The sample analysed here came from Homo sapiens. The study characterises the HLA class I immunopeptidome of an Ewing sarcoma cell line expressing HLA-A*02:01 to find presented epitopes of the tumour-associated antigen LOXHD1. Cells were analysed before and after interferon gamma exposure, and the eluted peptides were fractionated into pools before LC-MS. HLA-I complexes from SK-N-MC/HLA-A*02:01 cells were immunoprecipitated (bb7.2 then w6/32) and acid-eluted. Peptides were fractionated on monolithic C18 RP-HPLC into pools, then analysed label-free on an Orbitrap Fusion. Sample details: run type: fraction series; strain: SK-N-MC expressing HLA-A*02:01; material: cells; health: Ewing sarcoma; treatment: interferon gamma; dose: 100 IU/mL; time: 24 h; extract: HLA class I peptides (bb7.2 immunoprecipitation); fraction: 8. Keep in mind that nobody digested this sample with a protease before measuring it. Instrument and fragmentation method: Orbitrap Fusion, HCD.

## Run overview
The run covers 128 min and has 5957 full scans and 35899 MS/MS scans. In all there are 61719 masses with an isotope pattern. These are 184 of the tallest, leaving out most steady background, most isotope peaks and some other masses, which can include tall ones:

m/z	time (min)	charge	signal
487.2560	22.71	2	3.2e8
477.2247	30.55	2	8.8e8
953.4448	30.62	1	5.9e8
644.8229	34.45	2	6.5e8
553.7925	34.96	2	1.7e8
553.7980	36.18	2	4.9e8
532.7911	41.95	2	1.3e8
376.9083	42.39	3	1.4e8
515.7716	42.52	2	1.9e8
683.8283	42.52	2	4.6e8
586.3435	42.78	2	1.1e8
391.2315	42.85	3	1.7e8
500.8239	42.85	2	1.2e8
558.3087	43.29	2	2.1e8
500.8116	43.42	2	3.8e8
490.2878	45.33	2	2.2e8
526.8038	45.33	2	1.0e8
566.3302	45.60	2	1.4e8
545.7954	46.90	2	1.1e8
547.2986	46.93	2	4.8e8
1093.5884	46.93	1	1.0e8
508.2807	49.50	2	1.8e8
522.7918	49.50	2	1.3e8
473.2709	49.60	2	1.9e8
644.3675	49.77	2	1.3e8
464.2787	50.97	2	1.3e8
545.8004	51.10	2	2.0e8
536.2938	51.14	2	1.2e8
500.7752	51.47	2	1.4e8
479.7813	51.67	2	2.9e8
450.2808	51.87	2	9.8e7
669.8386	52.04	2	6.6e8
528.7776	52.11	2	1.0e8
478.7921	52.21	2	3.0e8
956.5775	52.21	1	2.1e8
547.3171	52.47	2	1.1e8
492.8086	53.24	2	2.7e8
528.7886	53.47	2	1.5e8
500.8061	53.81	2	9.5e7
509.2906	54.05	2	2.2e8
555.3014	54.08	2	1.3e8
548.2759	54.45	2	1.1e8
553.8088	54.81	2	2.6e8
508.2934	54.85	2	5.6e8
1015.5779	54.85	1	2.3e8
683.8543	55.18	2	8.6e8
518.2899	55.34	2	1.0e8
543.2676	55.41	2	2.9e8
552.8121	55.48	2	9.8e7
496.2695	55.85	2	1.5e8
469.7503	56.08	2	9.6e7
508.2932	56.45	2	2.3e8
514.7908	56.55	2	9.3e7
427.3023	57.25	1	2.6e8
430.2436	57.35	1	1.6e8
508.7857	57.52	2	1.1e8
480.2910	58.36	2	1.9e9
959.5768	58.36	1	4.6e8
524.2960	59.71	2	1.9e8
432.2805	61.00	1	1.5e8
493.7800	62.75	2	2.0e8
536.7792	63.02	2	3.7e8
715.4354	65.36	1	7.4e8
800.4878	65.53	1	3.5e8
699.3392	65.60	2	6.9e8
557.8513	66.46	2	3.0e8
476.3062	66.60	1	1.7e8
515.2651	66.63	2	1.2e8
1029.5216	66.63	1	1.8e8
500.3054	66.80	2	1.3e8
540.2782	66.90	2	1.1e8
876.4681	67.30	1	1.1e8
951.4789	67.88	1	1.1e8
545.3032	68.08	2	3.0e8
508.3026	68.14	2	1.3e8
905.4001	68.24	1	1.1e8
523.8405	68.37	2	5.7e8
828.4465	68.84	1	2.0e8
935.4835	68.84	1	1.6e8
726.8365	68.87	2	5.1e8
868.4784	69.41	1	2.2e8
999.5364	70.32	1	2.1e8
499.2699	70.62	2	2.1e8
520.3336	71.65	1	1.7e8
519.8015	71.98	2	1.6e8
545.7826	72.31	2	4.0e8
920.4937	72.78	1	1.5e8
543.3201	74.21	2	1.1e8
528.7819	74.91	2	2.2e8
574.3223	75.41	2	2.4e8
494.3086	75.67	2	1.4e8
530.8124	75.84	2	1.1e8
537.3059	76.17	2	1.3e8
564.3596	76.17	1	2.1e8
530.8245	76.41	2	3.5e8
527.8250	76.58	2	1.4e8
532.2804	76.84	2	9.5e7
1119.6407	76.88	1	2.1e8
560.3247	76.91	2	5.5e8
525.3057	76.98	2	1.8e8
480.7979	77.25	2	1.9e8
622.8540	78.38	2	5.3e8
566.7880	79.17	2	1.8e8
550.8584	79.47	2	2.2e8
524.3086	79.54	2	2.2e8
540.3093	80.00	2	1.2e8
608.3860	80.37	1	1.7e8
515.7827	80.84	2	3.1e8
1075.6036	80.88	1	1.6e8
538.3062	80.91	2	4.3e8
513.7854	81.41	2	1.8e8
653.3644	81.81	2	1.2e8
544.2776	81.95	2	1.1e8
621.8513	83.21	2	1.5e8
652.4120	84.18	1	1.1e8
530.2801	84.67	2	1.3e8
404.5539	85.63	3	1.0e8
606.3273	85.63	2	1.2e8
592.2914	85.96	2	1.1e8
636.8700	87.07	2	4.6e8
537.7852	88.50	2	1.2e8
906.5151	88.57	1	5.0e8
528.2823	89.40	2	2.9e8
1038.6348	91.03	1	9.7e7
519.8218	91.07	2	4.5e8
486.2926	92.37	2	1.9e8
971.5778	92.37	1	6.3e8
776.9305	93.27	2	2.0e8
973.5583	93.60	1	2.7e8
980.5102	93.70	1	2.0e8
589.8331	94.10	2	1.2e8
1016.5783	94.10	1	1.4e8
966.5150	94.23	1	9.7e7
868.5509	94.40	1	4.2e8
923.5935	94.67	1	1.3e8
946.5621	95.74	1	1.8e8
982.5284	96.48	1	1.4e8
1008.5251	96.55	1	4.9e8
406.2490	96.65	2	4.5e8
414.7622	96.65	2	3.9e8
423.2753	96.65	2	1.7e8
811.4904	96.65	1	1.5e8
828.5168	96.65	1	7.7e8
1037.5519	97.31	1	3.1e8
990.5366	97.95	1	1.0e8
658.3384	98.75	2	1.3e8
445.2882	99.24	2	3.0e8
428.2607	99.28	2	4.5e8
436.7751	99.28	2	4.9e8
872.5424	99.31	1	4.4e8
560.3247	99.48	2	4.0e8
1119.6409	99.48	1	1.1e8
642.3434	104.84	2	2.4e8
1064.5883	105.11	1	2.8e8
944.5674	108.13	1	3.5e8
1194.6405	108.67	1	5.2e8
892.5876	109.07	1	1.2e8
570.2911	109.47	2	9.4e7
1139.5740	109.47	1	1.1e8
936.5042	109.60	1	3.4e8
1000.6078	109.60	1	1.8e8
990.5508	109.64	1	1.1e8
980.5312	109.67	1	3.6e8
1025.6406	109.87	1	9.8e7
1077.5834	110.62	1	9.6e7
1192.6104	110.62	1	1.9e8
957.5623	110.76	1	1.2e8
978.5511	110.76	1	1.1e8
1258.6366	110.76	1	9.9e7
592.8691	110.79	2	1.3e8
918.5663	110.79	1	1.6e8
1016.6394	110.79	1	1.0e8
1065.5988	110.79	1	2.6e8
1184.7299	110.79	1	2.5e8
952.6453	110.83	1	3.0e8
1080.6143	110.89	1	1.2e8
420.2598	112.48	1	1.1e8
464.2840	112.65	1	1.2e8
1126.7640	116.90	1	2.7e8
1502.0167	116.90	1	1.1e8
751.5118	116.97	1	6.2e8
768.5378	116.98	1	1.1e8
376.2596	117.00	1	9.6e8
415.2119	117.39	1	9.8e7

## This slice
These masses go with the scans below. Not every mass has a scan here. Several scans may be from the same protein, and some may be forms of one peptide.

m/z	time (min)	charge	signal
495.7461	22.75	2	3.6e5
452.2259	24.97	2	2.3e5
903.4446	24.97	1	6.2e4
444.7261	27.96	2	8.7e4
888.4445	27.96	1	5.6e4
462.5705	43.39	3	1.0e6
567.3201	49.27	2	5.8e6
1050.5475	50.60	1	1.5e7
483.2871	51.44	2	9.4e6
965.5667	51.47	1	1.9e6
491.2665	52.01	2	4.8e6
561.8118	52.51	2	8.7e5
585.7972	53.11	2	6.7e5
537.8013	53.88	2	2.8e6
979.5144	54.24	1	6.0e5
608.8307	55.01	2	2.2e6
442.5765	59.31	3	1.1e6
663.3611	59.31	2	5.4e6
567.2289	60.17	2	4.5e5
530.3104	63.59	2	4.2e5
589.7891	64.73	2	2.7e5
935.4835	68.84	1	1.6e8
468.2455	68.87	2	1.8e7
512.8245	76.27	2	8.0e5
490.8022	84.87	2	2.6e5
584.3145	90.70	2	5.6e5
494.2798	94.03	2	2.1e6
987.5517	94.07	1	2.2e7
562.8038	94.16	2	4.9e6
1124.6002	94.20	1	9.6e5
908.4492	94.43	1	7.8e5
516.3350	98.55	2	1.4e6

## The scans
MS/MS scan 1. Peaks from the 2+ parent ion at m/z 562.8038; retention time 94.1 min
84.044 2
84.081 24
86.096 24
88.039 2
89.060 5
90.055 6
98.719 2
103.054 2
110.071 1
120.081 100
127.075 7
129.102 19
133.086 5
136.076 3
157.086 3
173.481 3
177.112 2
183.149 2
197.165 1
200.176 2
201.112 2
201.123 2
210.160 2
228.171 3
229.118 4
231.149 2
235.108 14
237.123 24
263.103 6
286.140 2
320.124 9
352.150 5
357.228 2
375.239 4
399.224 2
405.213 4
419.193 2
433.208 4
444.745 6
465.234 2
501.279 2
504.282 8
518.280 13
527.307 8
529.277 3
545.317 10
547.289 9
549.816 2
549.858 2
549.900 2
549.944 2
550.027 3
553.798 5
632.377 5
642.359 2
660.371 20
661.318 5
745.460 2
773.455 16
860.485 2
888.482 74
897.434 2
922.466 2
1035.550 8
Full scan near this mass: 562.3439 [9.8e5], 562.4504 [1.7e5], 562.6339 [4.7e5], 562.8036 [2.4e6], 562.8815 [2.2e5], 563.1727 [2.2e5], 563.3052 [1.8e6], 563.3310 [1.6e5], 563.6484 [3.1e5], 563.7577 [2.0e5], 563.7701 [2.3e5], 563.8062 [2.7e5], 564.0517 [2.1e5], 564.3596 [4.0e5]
First choice: KVFGDILDFA
Probability correct: 0.99
Source protein: POZ-, AT hook-, and zinc finger-containing protein 1 (PATZ1, Q9HBE1)
Annotated peaks: 84.081 Imm-K-NH3, 86.096 Imm-L/I, 88.039 Imm-D, 90.055 y1, 120.081 Imm-F, 200.176 a2, 201.123 int. DI-CO, 210.160 b2-H2O, 228.171 b2, 229.118 int. DI, 235.108 int. DF-CO, 237.123 y2, 263.103 int. DF, 286.140 int. GDI, 320.124 int. FGD, 352.150 y3, 357.228 b3-H2O, 375.239 b3, 399.224 int. GDIL, 419.193 int. VFGD, 433.208 int. FGDI, 444.745 b8++, 465.234 y4, 518.280 b9++, 529.277 b5-H2O, 547.289 b5, 553.798 p-H2O++, 632.377 a6, 642.359 b6-H2O, 660.371 b6, 745.460 a7, 773.455 b7, 860.485 a8, 888.482 b8, 897.434 y8, 1035.550 b9

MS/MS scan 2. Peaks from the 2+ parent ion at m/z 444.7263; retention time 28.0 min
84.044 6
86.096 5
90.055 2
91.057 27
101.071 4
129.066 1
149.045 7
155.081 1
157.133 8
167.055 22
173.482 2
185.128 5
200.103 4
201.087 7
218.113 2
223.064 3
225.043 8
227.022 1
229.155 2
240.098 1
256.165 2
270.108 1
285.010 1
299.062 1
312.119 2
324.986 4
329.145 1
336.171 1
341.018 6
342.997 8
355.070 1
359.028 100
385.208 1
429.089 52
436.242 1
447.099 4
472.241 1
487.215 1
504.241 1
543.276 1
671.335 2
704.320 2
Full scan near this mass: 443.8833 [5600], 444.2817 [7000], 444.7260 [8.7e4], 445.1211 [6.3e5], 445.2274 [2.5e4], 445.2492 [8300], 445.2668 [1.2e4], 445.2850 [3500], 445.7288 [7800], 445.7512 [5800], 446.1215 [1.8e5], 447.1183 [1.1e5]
First choice: ALAESAQQA
Probability correct: 0.90
Source protein: Rho GTPase-activating protein 32 (ARHGAP32, A7KAX9)
Annotated peaks: 84.044 Imm-E-H2O, 86.096 Imm-L/I, 90.055 y1, 101.071 Imm-Q, 157.133 a2, 185.128 b2, 200.103 y2-H2O, 201.087 y2-NH3, 218.113 y2, 256.165 b3, 329.145 y3-NH3, 385.208 b4, 472.241 b5, 487.215 y5-NH3, 504.241 y5, 543.276 b6, 671.335 b7, 704.320 y7

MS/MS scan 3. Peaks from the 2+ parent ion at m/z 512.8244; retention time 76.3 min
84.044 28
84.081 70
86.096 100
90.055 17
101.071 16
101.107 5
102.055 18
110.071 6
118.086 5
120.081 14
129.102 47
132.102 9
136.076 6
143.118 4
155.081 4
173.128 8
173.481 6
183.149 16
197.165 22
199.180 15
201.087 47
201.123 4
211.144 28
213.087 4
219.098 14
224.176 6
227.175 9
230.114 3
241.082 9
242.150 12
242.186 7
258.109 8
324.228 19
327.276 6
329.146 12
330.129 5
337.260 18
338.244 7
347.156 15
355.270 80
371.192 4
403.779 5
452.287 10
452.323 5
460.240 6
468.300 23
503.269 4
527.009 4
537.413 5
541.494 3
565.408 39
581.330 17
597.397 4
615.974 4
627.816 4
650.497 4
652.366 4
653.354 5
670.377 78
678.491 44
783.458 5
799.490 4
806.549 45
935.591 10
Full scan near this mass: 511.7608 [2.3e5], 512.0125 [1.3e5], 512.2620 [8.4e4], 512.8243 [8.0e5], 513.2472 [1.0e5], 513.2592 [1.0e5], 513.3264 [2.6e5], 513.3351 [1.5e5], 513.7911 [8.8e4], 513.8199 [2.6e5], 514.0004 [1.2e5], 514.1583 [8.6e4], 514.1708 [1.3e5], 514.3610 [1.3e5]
First choice: KLLPLLQEA
Probability correct: 0.99
Source protein: Exopolyphosphatase PRUNE1 (PRUNE1, Q86TP1)
Annotated peaks: 84.044 Imm-E-H2O, 84.081 Imm-K-NH3, 86.096 Imm-L/I, 90.055 y1, 101.071 Imm-Q, 101.107 a1, 102.055 Imm-E, 183.149 int. LP-CO, 199.180 int. LL-CO, 201.087 y2-H2O, 211.144 int. LP, 219.098 y2, 224.176 b2-H2O, 227.175 int. LL, 230.114 int. QE-CO, 242.150 int. LQ, 242.186 b2, 258.109 int. QE, 324.228 int. LLP, 327.276 a3, 329.146 y3-H2O, 330.129 y3-NH3, 337.260 b3-H2O, 338.244 b3-NH3, 347.156 y3, 355.270 b3, 371.192 int. LQE, 403.779 b7++, 452.287 int. PLLQ, 452.323 b4, 460.240 y4, 468.300 b8++, 537.413 a5, 565.408 b5, 581.330 int. PLLQE, 650.497 a6, 652.366 y6-H2O, 653.354 y6-NH3, 670.377 y6, 678.491 b6, 783.458 y7, 806.549 b7, 935.591 b8

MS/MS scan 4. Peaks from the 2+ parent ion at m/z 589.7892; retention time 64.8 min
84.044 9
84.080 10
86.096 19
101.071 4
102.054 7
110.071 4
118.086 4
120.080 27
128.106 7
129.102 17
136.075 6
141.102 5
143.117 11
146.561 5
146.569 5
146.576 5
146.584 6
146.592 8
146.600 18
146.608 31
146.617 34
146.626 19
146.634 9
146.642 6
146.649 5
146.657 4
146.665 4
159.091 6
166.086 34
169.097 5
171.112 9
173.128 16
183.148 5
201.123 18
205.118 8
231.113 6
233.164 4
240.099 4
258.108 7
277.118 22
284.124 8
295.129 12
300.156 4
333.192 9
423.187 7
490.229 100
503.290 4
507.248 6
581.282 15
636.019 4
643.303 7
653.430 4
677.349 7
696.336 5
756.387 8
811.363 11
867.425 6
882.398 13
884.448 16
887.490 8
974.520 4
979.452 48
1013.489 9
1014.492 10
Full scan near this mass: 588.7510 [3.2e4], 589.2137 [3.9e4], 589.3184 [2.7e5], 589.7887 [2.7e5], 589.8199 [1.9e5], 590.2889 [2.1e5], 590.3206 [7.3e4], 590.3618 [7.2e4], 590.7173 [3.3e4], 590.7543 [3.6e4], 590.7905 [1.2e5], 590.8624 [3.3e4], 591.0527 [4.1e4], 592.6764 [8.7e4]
First choice: AVEQNTLQEF
Probability correct: 0.99
Source protein: SH3 domain-binding glutamic acid-rich-like protein 3 (SH3BGRL3, Q9H299)
Annotated peaks: 84.044 Imm-E-H2O, 86.096 Imm-L/I, 101.071 Imm-Q, 102.054 Imm-E, 120.080 Imm-F, 143.117 a2, 166.086 y1, 171.112 b2, 277.118 y2-H2O, 295.129 y2, 300.156 b3, 423.187 y3, 643.303 b6, 756.387 b7, 867.425 b8-NH3, 884.448 b8, 1013.489 b9, 1014.492 b9 13C

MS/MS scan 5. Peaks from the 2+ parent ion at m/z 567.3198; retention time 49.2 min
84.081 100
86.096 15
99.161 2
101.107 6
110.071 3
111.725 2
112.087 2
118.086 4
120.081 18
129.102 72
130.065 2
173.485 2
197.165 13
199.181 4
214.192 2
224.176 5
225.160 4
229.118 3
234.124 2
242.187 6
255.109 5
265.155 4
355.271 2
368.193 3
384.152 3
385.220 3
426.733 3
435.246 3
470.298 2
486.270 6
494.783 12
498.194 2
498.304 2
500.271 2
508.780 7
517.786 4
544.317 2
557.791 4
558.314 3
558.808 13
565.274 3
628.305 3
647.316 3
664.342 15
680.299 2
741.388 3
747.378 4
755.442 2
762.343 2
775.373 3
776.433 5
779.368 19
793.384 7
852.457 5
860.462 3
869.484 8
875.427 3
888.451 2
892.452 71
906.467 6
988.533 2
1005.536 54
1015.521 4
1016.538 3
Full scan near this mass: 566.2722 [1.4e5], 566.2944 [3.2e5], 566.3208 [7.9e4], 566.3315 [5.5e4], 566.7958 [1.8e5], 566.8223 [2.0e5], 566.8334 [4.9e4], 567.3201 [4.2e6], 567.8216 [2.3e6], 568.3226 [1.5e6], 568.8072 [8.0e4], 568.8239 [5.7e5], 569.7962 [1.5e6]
First choice: KLIDRENFV
Probability correct: 0.99
Source protein: Cytochrome c oxidase assembly factor 1 homolog (COA1, Q9GZY4)
Annotated peaks: 84.081 Imm-K-NH3, 86.096 Imm-L/I, 101.107 a1, 112.087 Imm-R-NH3, 118.086 y1, 120.081 Imm-F, 214.192 a2, 224.176 b2-H2O, 225.160 b2-NH3, 229.118 int. ID, 242.187 b2, 265.155 y2, 355.271 b3, 385.220 int. IDR, 426.733 b7-NH3++, 435.246 b7++, 470.298 b4, 498.304 int. LIDR, 500.271 b8-NH3++, 508.780 b8++, 558.314 p-H2O++, 558.808 p-NH3++, 647.316 y5-NH3, 664.342 y5, 755.442 b6, 762.343 y6-NH3, 779.368 y6, 852.457 b7-NH3, 869.484 b7, 875.427 y7-NH3, 892.452 y7, 1005.536 y8

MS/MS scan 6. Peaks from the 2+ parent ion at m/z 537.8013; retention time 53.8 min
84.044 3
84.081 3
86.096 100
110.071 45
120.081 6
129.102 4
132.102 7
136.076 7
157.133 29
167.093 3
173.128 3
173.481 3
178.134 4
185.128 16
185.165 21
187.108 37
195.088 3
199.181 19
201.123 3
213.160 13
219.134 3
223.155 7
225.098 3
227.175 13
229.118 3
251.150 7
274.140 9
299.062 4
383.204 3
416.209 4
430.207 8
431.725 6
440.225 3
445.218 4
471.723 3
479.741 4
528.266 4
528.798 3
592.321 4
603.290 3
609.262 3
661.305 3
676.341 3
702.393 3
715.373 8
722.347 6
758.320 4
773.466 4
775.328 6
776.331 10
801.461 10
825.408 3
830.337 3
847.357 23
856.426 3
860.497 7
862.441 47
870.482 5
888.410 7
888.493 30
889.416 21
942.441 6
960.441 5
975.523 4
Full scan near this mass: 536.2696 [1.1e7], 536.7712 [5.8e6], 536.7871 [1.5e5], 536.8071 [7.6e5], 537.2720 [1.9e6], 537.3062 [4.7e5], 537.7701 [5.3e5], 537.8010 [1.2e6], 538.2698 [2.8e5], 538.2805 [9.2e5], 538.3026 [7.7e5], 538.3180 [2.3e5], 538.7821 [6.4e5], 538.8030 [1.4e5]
First choice: VLFGREVSPA
Probability correct: 0.99
Source protein: Prenylated Rab acceptor protein 1 (RABAC1, Q9UI14)
Annotated peaks: 84.044 Imm-E-H2O, 86.096 Imm-L/I, 120.081 Imm-F, 185.165 a2, 187.108 y2, 201.123 int. EV-CO, 213.160 b2, 229.118 int. EV, 274.140 y3, 431.725 y8++, 528.798 p-H2O++, 702.393 b6, 715.373 y7, 773.466 a7, 801.461 b7, 860.497 a8, 862.441 y8, 870.482 b8-H2O, 888.493 b8, 975.523 y9

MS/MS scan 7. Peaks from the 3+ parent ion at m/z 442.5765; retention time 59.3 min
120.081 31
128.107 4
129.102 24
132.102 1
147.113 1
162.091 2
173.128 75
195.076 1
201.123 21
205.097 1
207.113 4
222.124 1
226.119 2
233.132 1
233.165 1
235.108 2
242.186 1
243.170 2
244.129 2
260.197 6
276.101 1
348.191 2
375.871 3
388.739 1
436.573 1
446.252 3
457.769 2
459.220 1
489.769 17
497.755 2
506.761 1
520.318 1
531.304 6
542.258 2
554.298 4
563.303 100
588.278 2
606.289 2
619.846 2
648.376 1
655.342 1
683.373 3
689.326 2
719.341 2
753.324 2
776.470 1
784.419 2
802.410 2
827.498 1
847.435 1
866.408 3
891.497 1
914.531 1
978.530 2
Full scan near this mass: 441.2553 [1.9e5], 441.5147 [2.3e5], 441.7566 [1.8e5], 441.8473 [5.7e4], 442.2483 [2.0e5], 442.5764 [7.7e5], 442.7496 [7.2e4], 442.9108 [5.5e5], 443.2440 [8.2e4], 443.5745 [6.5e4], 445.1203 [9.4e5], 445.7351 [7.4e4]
First choice: SLFSDKQM(ox)IKL
Probability correct: 0.99
Source protein: DNA replication licensing factor MCM4 (MCM4, P33991)
Annotated peaks: 120.081 Imm-F, 132.102 y1, 173.128 a2, 201.123 b2, 207.113 int. FS-CO, 235.108 int. FS, 242.186 y2-H2O, 243.170 y2-NH3, 244.129 int. DK, 260.197 y2, 276.101 int. QM(ox), 348.191 b3, 375.871 y9+++, 388.739 y6++, 436.573 p-H2O+++, 446.252 y7++, 457.769 y8-CH4SO++, 459.220 int. SDKQ, 489.769 y8++, 520.318 y4, 531.304 y9-CH4SO++, 554.298 y9-H2O++, 563.303 y9++, 619.846 y10++, 648.376 y5, 776.470 y6, 827.498 y7-CH4SO, 891.497 y7, 914.531 y8-CH4SO, 978.530 y8

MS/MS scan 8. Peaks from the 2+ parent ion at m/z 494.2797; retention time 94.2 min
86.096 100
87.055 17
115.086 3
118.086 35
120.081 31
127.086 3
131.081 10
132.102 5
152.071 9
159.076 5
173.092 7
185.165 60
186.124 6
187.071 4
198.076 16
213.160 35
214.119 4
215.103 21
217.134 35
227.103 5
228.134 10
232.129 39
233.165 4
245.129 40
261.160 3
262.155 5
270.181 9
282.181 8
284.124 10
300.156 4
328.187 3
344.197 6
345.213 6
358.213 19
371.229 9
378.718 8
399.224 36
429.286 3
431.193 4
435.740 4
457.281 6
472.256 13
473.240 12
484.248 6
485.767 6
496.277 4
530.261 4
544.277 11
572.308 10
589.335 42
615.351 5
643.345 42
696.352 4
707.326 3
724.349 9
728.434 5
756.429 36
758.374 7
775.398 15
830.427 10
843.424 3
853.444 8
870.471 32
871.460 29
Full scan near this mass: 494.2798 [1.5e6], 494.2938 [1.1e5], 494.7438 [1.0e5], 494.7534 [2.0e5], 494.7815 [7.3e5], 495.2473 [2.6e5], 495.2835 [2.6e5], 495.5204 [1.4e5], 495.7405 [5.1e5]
First choice: VIGEPFLNV
Probability correct: 0.99
Source protein: DNA replication licensing factor MCM4 (MCM4, P33991)
Annotated peaks: 86.096 Imm-L/I, 87.055 Imm-N, 118.086 y1, 120.081 Imm-F, 159.076 int. GE-CO, 185.165 a2, 187.071 int. GE, 213.160 b2, 214.119 y2-H2O, 215.103 y2-NH3, 217.134 int. PF-CO, 227.103 int. EP, 228.134 int. LN, 232.129 y2, 233.165 int. FL-CO, 245.129 int. PF, 261.160 int. FL, 270.181 b3, 284.124 int. GEP, 300.156 int. IGE, 328.187 y3-NH3, 345.213 y3, 358.213 int. PFL, 371.229 a4, 399.224 b4, 431.193 int. GEPF, 472.256 int. PFLN, 485.767 p-NH3++, 496.277 b5, 572.308 y5-NH3, 589.335 y5, 615.351 a6, 643.345 b6, 728.434 a7, 756.429 b7, 758.374 y7-NH3, 775.398 y7, 853.444 b8-NH3, 870.471 b8, 871.460 y8-NH3

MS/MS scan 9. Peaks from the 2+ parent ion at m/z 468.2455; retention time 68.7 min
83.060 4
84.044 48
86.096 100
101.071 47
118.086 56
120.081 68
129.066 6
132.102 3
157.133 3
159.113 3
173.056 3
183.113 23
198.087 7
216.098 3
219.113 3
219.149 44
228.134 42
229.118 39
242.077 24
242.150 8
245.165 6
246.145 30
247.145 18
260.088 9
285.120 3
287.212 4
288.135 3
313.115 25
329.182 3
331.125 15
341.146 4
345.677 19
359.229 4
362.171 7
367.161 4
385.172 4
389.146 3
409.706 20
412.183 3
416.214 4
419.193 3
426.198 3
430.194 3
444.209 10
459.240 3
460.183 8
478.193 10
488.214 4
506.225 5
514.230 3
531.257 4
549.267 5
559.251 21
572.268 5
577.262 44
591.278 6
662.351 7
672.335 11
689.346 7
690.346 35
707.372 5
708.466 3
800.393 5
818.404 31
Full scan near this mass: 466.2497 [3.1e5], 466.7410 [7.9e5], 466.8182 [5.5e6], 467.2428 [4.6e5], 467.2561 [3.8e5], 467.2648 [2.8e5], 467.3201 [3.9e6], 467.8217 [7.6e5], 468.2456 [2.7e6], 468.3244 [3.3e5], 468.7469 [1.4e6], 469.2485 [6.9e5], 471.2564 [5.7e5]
First choice: FVDGSAIQV
Probability correct: 0.99
Source protein: SPATS2-like protein (SPATS2L, Q9NUQ6)
Annotated peaks: 84.044 Imm-Q-NH3, 86.096 Imm-L/I, 101.071 Imm-Q, 118.086 y1, 120.081 Imm-F, 173.056 int. DG, 198.087 int. GSA-H2O, 216.098 int. GSA, 219.149 a2, 228.134 y2-H2O, 229.118 y2-NH3, 242.077 int. DGS-H2O, 242.150 int. IQ, 246.145 y2, 247.145 b2, 260.088 int. DGS, 329.182 int. GSAI, 331.125 int. DGSA, 359.229 y3, 362.171 b3, 419.193 b4, 459.240 p-H2O++, 488.214 b5-H2O, 506.225 b5, 549.267 a6, 559.251 b6-H2O, 577.262 b6, 662.351 a7, 672.335 b7-H2O, 689.346 y7, 690.346 b7, 800.393 b8-H2O, 818.404 b8

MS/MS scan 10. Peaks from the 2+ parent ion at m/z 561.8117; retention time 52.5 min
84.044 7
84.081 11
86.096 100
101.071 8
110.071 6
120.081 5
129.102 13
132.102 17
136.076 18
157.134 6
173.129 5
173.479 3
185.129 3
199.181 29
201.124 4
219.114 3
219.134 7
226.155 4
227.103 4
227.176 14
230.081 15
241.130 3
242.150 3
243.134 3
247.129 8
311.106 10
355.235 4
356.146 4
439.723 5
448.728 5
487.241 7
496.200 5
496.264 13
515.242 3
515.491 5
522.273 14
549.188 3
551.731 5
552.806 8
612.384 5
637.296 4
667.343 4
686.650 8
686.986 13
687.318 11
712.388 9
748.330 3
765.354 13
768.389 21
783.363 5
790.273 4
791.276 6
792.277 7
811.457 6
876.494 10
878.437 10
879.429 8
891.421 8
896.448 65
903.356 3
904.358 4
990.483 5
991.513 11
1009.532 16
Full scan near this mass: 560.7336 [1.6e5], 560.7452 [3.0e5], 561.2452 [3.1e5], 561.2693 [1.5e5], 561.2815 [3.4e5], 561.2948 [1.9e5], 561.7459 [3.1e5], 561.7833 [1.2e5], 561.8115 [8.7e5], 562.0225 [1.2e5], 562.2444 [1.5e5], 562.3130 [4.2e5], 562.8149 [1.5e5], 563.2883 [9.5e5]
First choice: ILQTRTYDL
Probability correct: 0.99
Source protein: Ubiquitin-like-conjugating enzyme ATG3 (ATG3, Q9NT62)
Annotated peaks: 84.044 Imm-Q-NH3, 86.096 Imm-L/I, 101.071 Imm-Q, 132.102 y1, 136.076 Imm-Y, 199.181 a2, 227.176 b2, 242.150 int. LQ, 247.129 y2, 355.235 b3, 439.723 y7-H2O++, 448.728 y7++, 496.264 b8++, 552.806 p-H2O++, 612.384 b5, 667.343 y5, 768.389 y6, 876.494 b7, 878.437 y7-H2O, 879.429 y7-NH3, 896.448 y7, 991.513 b8, 1009.532 y8

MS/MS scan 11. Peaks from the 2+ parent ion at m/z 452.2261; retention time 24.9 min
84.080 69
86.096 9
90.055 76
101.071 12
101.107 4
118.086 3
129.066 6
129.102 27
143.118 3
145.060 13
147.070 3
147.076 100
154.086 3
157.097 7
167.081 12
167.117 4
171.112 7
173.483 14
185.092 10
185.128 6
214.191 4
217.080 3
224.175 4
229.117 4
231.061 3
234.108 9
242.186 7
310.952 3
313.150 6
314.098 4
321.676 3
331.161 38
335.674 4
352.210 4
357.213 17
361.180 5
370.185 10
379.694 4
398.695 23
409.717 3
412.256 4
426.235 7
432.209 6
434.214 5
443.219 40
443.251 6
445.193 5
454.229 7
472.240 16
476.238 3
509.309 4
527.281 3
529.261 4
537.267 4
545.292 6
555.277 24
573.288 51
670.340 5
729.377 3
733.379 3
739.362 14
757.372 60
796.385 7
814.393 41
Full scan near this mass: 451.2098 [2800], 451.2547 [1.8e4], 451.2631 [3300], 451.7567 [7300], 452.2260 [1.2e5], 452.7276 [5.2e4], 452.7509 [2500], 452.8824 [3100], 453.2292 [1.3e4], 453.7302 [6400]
First choice: KLDDTPSGA
Probability correct: 0.99
Source protein: Chromobox protein homolog 8 (CBX8, Q9HC52)
Annotated peaks: 84.080 Imm-K-NH3, 86.096 Imm-L/I, 90.055 y1, 101.107 a1, 129.066 y2-H2O, 145.060 int. SG, 147.076 y2, 157.097 int. PS-CO, 167.081 int. PS-H2O, 185.092 int. PS, 214.191 a2, 217.080 int. DT, 224.175 b2-H2O, 229.117 int. LD, 231.061 int. DD, 234.108 y3, 242.186 b2, 313.150 y4-H2O, 331.161 y4, 335.674 b6++, 357.213 b3, 370.185 b7-H2O++, 398.695 b8-H2O++, 432.209 y5, 443.219 p-H2O++, 445.193 int. LDDT, 454.229 b4-H2O, 472.240 b4, 545.292 a5, 555.277 b5-H2O, 573.288 b5, 670.340 b6, 729.377 a7, 739.362 b7-H2O, 757.372 b7, 796.385 b8-H2O, 814.393 b8

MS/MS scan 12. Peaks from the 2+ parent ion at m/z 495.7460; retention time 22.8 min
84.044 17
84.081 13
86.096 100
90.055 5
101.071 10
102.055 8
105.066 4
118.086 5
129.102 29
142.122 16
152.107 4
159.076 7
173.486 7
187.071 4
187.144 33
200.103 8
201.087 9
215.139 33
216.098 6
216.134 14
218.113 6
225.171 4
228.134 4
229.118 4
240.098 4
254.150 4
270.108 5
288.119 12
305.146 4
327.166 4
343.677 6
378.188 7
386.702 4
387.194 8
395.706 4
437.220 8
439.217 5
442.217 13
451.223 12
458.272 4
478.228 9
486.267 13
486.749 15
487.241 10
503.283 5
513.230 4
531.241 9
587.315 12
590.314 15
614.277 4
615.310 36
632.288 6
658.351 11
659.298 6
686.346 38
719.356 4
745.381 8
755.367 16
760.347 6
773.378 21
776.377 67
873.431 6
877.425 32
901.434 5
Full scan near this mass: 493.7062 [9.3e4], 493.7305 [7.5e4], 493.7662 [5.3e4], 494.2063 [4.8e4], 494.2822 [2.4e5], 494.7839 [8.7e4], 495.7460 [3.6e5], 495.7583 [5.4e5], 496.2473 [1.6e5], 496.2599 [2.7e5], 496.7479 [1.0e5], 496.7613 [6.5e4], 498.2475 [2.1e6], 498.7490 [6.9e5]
First choice: RLSEEASQA
Probability correct: 0.99
Source protein: DNA replication licensing factor MCM4 (MCM4, P33991)
Annotated peaks: 84.044 Imm-E-H2O, 86.096 Imm-L/I, 90.055 y1, 101.071 Imm-Q, 102.055 Imm-E, 159.076 int. AS, 200.103 y2-H2O, 201.087 y2-NH3, 216.098 int. SQ, 218.113 y2, 288.119 y3-NH3, 305.146 y3, 343.677 b6++, 378.188 b7-H2O++, 387.194 b7++, 442.217 b8-H2O++, 451.223 b8++, 458.272 a4, 486.267 b4, 587.315 a5, 615.310 b5, 658.351 a6, 686.346 b6, 745.381 a7, 755.367 b7-H2O, 773.378 b7, 901.434 b8

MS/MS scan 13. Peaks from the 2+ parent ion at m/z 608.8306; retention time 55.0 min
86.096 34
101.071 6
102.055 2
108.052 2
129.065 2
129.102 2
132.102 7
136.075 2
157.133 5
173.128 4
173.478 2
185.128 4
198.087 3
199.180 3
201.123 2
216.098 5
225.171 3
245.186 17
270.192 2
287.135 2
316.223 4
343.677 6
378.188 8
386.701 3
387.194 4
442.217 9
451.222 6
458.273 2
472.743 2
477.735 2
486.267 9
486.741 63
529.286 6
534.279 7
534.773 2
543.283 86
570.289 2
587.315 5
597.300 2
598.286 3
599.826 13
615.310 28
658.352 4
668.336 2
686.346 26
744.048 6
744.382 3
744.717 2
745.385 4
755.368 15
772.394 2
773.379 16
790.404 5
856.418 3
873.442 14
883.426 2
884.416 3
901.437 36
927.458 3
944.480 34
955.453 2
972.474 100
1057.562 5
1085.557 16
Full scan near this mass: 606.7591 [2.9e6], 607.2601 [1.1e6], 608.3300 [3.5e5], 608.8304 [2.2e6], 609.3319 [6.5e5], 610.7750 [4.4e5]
Relative to scan 12, the neutral mass is about 226.17 Da heavier. The peaks in common include scan 12's b4, b5, b6, b6++, b7, b7++, b8 and b8++. Shifted by that mass: that scan's y1 to 316.223 (y3 here).
First choice: RLSEEASQALI
Probability correct: 0.99
Source protein: DNA replication licensing factor MCM4 (MCM4, P33991)
Annotated peaks: 86.096 Imm-L/I, 101.071 Imm-Q, 102.055 Imm-E, 132.102 y1, 157.133 int. AL-CO, 173.128 int. LS-CO, 185.128 int. AL, 198.087 int. SQ-H2O, 201.123 int. LS, 216.098 int. SQ, 245.186 y2, 270.192 b2, 287.135 int. ASQ, 316.223 y3, 343.677 b6++, 378.188 b7-H2O++, 387.194 b7++, 442.217 b8-H2O++, 451.222 b8++, 458.273 a4, 477.735 b9-H2O++, 486.267 b4, 486.741 b9++, 534.279 b10-H2O++, 534.773 b10-NH3++, 543.283 b10++, 587.315 a5, 597.300 b5-H2O, 598.286 b5-NH3, 599.826 p-H2O++, 615.310 b5, 658.352 a6, 668.336 b6-H2O, 686.346 b6, 745.385 a7, 755.368 b7-H2O, 773.379 b7, 873.442 a8, 883.426 b8-H2O, 884.416 b8-NH3, 901.437 b8, 944.480 a9, 955.453 b9-NH3, 972.474 b9, 1057.562 a10, 1085.557 b10

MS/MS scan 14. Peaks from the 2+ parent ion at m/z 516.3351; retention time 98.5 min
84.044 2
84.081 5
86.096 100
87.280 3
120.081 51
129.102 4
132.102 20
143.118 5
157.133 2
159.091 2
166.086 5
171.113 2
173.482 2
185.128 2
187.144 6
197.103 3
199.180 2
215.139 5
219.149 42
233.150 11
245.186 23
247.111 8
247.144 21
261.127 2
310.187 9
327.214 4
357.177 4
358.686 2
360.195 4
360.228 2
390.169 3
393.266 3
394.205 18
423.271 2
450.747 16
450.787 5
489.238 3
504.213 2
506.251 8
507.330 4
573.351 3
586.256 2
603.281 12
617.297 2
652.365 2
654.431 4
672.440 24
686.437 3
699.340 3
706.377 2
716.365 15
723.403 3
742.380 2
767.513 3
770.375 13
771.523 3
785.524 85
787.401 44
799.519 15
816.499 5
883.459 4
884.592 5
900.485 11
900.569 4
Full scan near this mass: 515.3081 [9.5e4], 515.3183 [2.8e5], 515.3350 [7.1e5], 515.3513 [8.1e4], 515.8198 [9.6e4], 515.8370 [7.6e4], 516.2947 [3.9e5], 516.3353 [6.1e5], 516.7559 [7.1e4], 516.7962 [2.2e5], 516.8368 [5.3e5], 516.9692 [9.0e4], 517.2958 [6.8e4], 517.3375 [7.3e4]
First choice: FVLGRLLTL
Probability correct: 0.99
Source protein: Translocating chain-associated membrane protein 1 (TRAM1, Q15629)
Annotated peaks: 86.096 Imm-L/I, 120.081 Imm-F, 132.102 y1, 143.118 int. LG-CO, 171.113 int. LG, 215.139 y2-H2O, 219.149 a2, 233.150 y2, 247.144 b2, 327.214 int. LGR, 360.228 b3, 393.266 y7++, 450.787 b8++, 507.330 p-H2O++, 573.351 b5, 654.431 y6-H2O, 672.440 y6, 686.437 b6, 767.513 y7-H2O, 771.523 a7, 785.524 y7, 799.519 b7, 884.592 y8, 900.569 b8

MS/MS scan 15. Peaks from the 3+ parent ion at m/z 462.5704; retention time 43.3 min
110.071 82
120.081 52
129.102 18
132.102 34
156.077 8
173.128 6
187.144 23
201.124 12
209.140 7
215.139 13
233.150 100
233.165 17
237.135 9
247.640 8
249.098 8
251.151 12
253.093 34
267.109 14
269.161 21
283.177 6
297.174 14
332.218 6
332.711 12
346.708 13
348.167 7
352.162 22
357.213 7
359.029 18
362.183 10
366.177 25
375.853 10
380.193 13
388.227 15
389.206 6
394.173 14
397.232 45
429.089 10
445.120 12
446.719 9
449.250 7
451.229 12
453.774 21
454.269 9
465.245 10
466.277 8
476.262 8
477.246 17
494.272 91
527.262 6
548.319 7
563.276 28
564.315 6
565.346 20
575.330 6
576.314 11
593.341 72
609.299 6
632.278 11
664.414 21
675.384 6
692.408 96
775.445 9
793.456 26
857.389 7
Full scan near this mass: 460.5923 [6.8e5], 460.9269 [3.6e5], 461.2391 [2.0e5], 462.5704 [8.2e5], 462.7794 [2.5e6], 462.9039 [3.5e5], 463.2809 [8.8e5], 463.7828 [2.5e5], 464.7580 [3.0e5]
First choice: FLHEIHDPQHL
Probability correct: 0.99
Source protein: Zinc finger protein 644 (ZNF644, Q9H582)
Annotated peaks: 110.071 Imm-H, 120.081 Imm-F, 132.102 y1, 233.165 a2, 247.640 y4++, 251.151 y2-H2O, 269.161 y2, 366.177 int. IHD, 375.853 y9+++, 380.193 y3-NH3, 389.206 b6++, 446.719 b7++, 476.262 y4-H2O, 477.246 y4-NH3, 494.272 y4, 527.262 b4, 563.276 y9++, 609.299 y5
Likely interfering peptide: KLDHVVTI (2+), giving 233.150 y2, 332.218 y3, 357.213 b3, 593.341 b5, 692.408 b6, 793.456 b7

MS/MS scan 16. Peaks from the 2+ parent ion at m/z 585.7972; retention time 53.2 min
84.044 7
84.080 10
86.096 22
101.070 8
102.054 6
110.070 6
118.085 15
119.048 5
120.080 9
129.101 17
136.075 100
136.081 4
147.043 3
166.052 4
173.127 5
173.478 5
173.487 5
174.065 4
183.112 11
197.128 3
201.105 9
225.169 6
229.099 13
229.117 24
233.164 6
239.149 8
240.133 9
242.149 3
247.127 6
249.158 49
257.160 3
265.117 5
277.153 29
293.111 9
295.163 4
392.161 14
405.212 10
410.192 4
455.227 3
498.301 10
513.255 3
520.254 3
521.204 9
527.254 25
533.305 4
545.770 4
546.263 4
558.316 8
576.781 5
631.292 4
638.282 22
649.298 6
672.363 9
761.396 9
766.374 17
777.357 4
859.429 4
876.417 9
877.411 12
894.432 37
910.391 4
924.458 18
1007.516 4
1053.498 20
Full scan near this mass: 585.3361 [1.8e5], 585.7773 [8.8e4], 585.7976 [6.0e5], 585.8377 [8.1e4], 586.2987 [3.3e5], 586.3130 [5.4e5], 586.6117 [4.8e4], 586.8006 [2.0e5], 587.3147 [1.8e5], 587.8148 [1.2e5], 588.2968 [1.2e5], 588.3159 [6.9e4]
First choice: YLQKPMYEV
Probability correct: 0.99
Source protein: Mast/stem cell growth factor receptor Kit (KIT, P10721)
Annotated peaks: 84.044 Imm-E-H2O, 84.080 Imm-K-NH3, 86.096 Imm-L/I, 101.070 Imm-Q, 102.054 Imm-E, 118.085 y1, 136.075 Imm-Y, 201.105 int. PM-CO, 229.099 int. PM, 229.117 y2-H2O, 242.149 int. LQ, 247.127 y2, 249.158 a2, 257.160 int. QK, 265.117 int. YE-CO, 277.153 b2, 293.111 int. YE, 392.161 int. PMY, 405.212 b3, 410.192 y3, 520.254 int. KPMY, 521.204 int. PMYE, 527.254 b8++, 533.305 b4, 638.282 y5, 761.396 b6, 766.374 y6, 876.417 y7-H2O, 877.411 y7-NH3, 894.432 y7, 924.458 b7, 1007.516 y8, 1053.498 b8

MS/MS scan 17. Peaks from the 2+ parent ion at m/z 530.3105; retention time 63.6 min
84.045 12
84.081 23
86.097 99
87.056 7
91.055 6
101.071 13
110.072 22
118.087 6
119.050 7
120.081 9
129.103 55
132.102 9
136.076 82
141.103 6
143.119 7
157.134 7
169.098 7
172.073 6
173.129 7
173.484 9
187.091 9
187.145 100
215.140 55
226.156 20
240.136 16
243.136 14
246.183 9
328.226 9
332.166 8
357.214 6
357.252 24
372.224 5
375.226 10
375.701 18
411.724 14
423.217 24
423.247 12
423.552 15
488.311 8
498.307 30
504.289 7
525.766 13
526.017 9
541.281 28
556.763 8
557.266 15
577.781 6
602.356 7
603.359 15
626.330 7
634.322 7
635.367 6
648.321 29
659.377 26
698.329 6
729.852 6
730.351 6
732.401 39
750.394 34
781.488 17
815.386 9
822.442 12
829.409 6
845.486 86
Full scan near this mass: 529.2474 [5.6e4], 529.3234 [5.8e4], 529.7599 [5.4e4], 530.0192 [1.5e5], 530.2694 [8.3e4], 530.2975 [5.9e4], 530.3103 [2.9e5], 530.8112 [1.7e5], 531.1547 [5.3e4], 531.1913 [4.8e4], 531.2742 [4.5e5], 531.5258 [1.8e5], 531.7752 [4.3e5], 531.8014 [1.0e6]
First choice: TLIEVM(ox)PKI
Probability correct: 0.99
Source protein: Cytoplasmic FMR1-interacting protein 2 (CYFIP2, Q96F07)
Annotated peaks: 84.045 Imm-E-H2O, 84.081 Imm-K-NH3, 86.097 Imm-L/I, 132.102 y1, 187.145 a2, 215.140 b2, 328.226 b3, 357.252 y3, 423.247 y7++, 504.289 y4, 603.359 y5, 732.401 y6, 781.488 y7-CH4SO, 845.486 y7

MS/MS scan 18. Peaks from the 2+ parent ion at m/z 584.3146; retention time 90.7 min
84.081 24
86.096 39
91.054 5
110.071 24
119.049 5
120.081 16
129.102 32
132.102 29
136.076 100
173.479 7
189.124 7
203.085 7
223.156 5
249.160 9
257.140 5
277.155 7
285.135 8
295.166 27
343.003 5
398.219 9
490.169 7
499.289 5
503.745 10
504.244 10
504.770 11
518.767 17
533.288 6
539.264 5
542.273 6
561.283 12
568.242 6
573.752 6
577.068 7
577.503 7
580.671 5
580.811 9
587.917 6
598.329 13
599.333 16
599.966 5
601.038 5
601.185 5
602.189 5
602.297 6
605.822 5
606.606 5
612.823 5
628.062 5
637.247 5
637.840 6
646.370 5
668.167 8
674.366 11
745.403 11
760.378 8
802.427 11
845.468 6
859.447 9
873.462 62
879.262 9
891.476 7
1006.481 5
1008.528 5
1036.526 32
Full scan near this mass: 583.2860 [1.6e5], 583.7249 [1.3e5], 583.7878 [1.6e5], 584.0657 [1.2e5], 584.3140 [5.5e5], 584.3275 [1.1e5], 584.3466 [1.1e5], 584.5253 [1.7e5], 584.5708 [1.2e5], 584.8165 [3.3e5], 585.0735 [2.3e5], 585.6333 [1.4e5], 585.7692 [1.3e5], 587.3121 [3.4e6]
First choice: YLFHIAGAYL
Probability correct: 0.99
Source protein: Translocating chain-associated membrane protein 1 (TRAM1, Q15629)
Annotated peaks: 86.096 Imm-L/I, 110.071 Imm-H, 120.081 Imm-F, 132.102 y1, 136.076 Imm-Y, 249.160 a2, 257.140 int. FH-CO, 277.155 b2, 285.135 int. FH, 295.166 y2, 398.219 int. LFH, 518.767 b9++, 533.288 a4, 561.283 b4, 646.370 a5, 674.366 b5, 745.403 b6, 802.427 b7, 845.468 a8, 873.462 b8, 891.476 y8, 1008.528 a9, 1036.526 b9

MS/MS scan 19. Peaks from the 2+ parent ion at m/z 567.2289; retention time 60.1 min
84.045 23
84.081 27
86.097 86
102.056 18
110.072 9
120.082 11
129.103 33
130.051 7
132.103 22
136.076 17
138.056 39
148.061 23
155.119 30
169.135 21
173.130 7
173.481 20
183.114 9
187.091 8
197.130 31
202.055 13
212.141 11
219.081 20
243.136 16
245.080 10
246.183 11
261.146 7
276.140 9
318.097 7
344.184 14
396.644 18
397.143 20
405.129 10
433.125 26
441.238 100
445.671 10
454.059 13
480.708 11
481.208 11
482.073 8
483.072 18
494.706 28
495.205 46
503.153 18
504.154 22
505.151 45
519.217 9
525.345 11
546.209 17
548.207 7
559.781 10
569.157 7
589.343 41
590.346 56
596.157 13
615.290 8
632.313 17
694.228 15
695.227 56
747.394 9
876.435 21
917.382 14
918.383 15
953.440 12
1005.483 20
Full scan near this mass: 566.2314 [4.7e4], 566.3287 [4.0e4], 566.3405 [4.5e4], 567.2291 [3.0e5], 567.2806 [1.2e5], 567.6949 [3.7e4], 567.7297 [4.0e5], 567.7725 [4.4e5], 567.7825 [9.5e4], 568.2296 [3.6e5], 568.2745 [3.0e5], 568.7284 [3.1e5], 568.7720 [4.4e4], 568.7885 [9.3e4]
First choice: no confident match

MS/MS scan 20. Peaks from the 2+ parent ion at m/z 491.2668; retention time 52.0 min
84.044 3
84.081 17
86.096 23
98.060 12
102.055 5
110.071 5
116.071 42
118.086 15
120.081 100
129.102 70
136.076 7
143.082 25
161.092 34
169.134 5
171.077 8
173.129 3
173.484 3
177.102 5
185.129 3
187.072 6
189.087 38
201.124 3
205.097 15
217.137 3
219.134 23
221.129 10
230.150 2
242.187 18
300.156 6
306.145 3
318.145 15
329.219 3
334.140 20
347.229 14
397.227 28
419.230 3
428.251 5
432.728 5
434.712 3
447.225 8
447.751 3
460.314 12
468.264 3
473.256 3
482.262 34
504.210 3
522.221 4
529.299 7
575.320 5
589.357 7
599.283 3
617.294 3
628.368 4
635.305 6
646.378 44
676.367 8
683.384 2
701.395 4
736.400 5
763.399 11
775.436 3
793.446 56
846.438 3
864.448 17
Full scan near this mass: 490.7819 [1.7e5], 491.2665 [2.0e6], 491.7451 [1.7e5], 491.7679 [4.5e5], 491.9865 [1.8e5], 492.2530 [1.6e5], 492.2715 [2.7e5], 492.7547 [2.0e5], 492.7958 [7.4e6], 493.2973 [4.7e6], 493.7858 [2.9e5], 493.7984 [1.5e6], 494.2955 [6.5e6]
First choice: STFGELKTV
Probability correct: 0.99
Source protein: Probable RNA-binding protein 19 (RBM19, Q9Y4C8)
Annotated peaks: 84.044 Imm-E-H2O, 84.081 Imm-K-NH3, 86.096 Imm-L/I, 102.055 Imm-E, 118.086 y1, 120.081 Imm-F, 161.092 a2, 171.077 b2-H2O, 177.102 int. FG-CO, 187.072 int. GE, 189.087 b2, 201.124 y2-H2O, 205.097 int. FG, 219.134 y2, 230.150 int. KT, 242.187 int. LK, 300.156 int. GEL, 306.145 int. TFG, 318.145 b3-H2O, 329.219 y3-H2O, 334.140 int. FGE, 347.229 y3, 397.227 y7++, 428.251 int. GELK, 432.728 b8++, 447.225 int. FGEL, 447.751 y8++, 460.314 y4, 482.262 p-H2O++, 504.210 b5-H2O, 522.221 b5, 589.357 y5, 617.294 b6-H2O, 628.368 y6-H2O, 635.305 b6, 646.378 y6, 763.399 b7, 775.436 y7-H2O, 793.446 y7, 846.438 b8-H2O, 864.448 b8

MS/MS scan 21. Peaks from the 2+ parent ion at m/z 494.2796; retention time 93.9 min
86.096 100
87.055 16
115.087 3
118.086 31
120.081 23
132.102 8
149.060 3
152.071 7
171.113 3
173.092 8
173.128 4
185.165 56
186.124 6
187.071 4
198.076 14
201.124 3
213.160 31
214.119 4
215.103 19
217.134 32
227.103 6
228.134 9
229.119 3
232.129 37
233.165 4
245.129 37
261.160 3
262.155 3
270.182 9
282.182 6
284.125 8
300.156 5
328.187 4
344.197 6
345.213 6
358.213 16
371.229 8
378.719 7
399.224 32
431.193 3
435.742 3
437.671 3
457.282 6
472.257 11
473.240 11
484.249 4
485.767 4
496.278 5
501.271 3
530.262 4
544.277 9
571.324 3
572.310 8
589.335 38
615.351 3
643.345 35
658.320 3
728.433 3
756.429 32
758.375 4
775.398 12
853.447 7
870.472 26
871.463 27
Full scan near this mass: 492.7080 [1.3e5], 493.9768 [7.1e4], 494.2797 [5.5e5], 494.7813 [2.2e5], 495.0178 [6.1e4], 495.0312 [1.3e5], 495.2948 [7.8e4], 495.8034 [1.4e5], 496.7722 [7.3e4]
The same precursor as scan 8 and at about the same time. Shared peaks include scan 8's b6, b7, b8, y1, y2, y3, y5 and y7.
First choice: VIGEPFLNV
Probability correct: 0.99
Source protein: DNA replication licensing factor MCM4 (MCM4, P33991)
Annotated peaks: 86.096 Imm-L/I, 87.055 Imm-N, 118.086 y1, 120.081 Imm-F, 171.113 int. IG, 185.165 a2, 187.071 int. GE, 213.160 b2, 214.119 y2-H2O, 215.103 y2-NH3, 217.134 int. PF-CO, 227.103 int. EP, 228.134 int. LN, 232.129 y2, 233.165 int. FL-CO, 245.129 int. PF, 261.160 int. FL, 270.182 b3, 284.125 int. GEP, 300.156 int. IGE, 328.187 y3-NH3, 345.213 y3, 358.213 int. PFL, 371.229 a4, 399.224 b4, 431.193 int. GEPF, 472.257 int. PFLN, 485.767 p-NH3++, 496.278 b5, 572.310 y5-NH3, 589.335 y5, 615.351 a6, 643.345 b6, 728.433 a7, 756.429 b7, 758.375 y7-NH3, 775.398 y7, 853.447 b8-NH3, 870.472 b8, 871.463 y8-NH3

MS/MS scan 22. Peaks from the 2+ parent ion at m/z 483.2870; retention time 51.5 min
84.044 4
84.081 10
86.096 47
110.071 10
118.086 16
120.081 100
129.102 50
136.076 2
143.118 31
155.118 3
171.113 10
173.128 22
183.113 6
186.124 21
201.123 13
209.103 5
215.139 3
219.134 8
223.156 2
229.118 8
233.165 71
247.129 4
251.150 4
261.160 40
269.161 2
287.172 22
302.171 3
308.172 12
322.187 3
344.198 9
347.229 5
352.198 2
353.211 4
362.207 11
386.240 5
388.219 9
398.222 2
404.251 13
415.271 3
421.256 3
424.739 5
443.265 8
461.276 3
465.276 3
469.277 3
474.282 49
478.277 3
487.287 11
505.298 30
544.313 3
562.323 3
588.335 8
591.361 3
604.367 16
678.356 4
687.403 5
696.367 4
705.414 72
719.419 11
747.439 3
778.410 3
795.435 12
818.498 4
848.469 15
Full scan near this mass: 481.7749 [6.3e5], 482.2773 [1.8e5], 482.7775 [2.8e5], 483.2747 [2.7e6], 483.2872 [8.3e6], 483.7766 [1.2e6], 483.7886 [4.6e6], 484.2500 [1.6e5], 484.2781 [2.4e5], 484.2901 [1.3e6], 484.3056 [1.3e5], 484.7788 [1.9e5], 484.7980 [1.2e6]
First choice: FLTVTGKTV
Probability correct: 0.99
Source protein: DNA replication licensing factor MCM4 (MCM4, P33991)
Annotated peaks: 84.081 Imm-K-NH3, 86.096 Imm-L/I, 118.086 y1, 120.081 Imm-F, 186.124 int. GK, 201.123 y2-H2O, 215.139 int. LT, 219.134 y2, 233.165 a2, 261.160 b2, 269.161 int. TGK-H2O, 287.172 int. TGK, 302.171 int. TVT, 344.198 b3-H2O, 347.229 y3, 353.211 y7++, 362.207 b3, 386.240 y4-H2O, 388.219 int. TGKT, 404.251 y4, 443.265 b4-H2O, 461.276 b4, 474.282 p-H2O++, 487.287 y5-H2O, 505.298 y5, 544.313 b5-H2O, 562.323 b5, 604.367 y6, 687.403 y7-H2O, 705.414 y7, 747.439 b7, 818.498 y8

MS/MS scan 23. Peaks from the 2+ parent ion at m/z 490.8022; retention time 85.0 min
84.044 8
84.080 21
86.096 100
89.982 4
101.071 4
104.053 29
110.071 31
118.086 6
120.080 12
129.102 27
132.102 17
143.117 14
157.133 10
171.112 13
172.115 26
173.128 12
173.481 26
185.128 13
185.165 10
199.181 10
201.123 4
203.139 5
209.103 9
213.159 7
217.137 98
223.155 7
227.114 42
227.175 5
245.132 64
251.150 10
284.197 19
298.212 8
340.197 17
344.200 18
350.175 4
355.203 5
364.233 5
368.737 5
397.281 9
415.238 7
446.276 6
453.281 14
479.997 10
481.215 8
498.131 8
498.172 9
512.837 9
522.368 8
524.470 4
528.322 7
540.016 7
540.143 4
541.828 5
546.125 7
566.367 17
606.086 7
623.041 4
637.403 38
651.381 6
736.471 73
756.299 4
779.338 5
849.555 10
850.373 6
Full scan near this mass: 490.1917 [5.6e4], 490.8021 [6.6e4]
First choice: MLVAIIIHA
Probability correct: 0.99
Source protein: Translocating chain-associated membrane protein 1 (TRAM1, Q15629) (or a close relative)
Annotated peaks: 86.096 Imm-L/I, 104.053 Imm-M, 110.071 Imm-H, 143.117 int. VA-CO, 157.133 int. AI-CO, 171.112 int. VA, 185.128 int. AI, 185.165 int. LV-CO, 199.181 int. II-CO, 209.103 y2-H2O, 213.159 int. LV, 217.137 a2, 223.155 int. IH-CO, 227.114 y2, 227.175 int. II, 245.132 b2, 251.150 int. IH, 284.197 int. LVA, 298.212 int. AII, 340.197 y3, 344.200 b3, 364.233 int. IIH, 368.737 y7++, 397.281 int. LVAI, 415.238 b4, 446.276 b8++, 453.281 y4, 528.322 b5, 566.367 y5, 637.403 y6, 736.471 y7, 849.555 y8

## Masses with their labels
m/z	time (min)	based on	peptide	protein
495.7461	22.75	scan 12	RLSEEASQA	MCM4
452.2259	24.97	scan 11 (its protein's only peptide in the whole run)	KLDDTPSGA	CBX8 (rests on one peptide)
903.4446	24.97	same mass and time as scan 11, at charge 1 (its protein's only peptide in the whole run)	KLDDTPSGA	CBX8 (rests on one peptide)
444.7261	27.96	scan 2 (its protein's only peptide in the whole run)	ALAESAQQA	ARHGAP32 (rests on one peptide)
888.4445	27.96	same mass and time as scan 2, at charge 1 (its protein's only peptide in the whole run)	ALAESAQQA	ARHGAP32 (rests on one peptide)
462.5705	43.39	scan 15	FLHEIHDPQHL	ZNF644
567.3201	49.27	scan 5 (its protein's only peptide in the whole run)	KLIDRENFV	COA1 (rests on one peptide)
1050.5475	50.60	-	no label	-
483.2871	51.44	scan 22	FLTVTGKTV	MCM4
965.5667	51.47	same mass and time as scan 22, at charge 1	FLTVTGKTV	MCM4
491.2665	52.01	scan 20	STFGELKTV	RBM19
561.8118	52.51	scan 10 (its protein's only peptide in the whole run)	ILQTRTYDL	ATG3 (rests on one peptide)
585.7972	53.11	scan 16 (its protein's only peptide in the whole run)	YLQKPMYEV	KIT (rests on one peptide)
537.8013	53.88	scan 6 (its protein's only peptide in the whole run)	VLFGREVSPA	RABAC1 (rests on one peptide)
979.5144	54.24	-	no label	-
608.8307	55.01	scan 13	RLSEEASQALI	MCM4
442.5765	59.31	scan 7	SLFSDKQM(ox)IKL	MCM4
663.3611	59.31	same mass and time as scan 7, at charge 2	SLFSDKQM(ox)IKL	MCM4
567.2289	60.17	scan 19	no label	-
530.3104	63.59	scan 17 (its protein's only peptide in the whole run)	TLIEVM(ox)PKI	CYFIP2 (rests on one peptide)
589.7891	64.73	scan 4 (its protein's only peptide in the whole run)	AVEQNTLQEF	SH3BGRL3 (rests on one peptide)
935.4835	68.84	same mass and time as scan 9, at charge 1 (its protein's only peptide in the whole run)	FVDGSAIQV	SPATS2L (rests on one peptide)
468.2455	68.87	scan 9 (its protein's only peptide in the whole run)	FVDGSAIQV	SPATS2L (rests on one peptide)
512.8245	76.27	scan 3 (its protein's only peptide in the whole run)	KLLPLLQEA	PRUNE1 (rests on one peptide)
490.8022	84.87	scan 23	MLVAIIIHA	TRAM1 (or a close relative)
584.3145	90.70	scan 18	YLFHIAGAYL	TRAM1
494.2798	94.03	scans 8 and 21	VIGEPFLNV	MCM4
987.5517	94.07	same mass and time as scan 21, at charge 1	VIGEPFLNV	MCM4
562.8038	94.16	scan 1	KVFGDILDFA	PATZ1
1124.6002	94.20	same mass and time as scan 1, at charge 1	KVFGDILDFA	PATZ1
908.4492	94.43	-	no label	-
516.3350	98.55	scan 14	FVLGRLLTL	TRAM1

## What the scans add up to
- Scans 7, 8, 12, 13, 21 and 22: 5 peptides of DNA replication licensing factor MCM4 (MCM4, P33991). These scans cover residues 202-210, 344-354, 701-711 and 852-860 of its 863 residues.
- Scans 14, 18 and 23: 3 peptides of Translocating chain-associated membrane protein 1 (TRAM1, Q15629). These scans cover residues 87-95, 203-212 and 257-265 of its 374 residues. 1 of the peptides could also come from a close relative.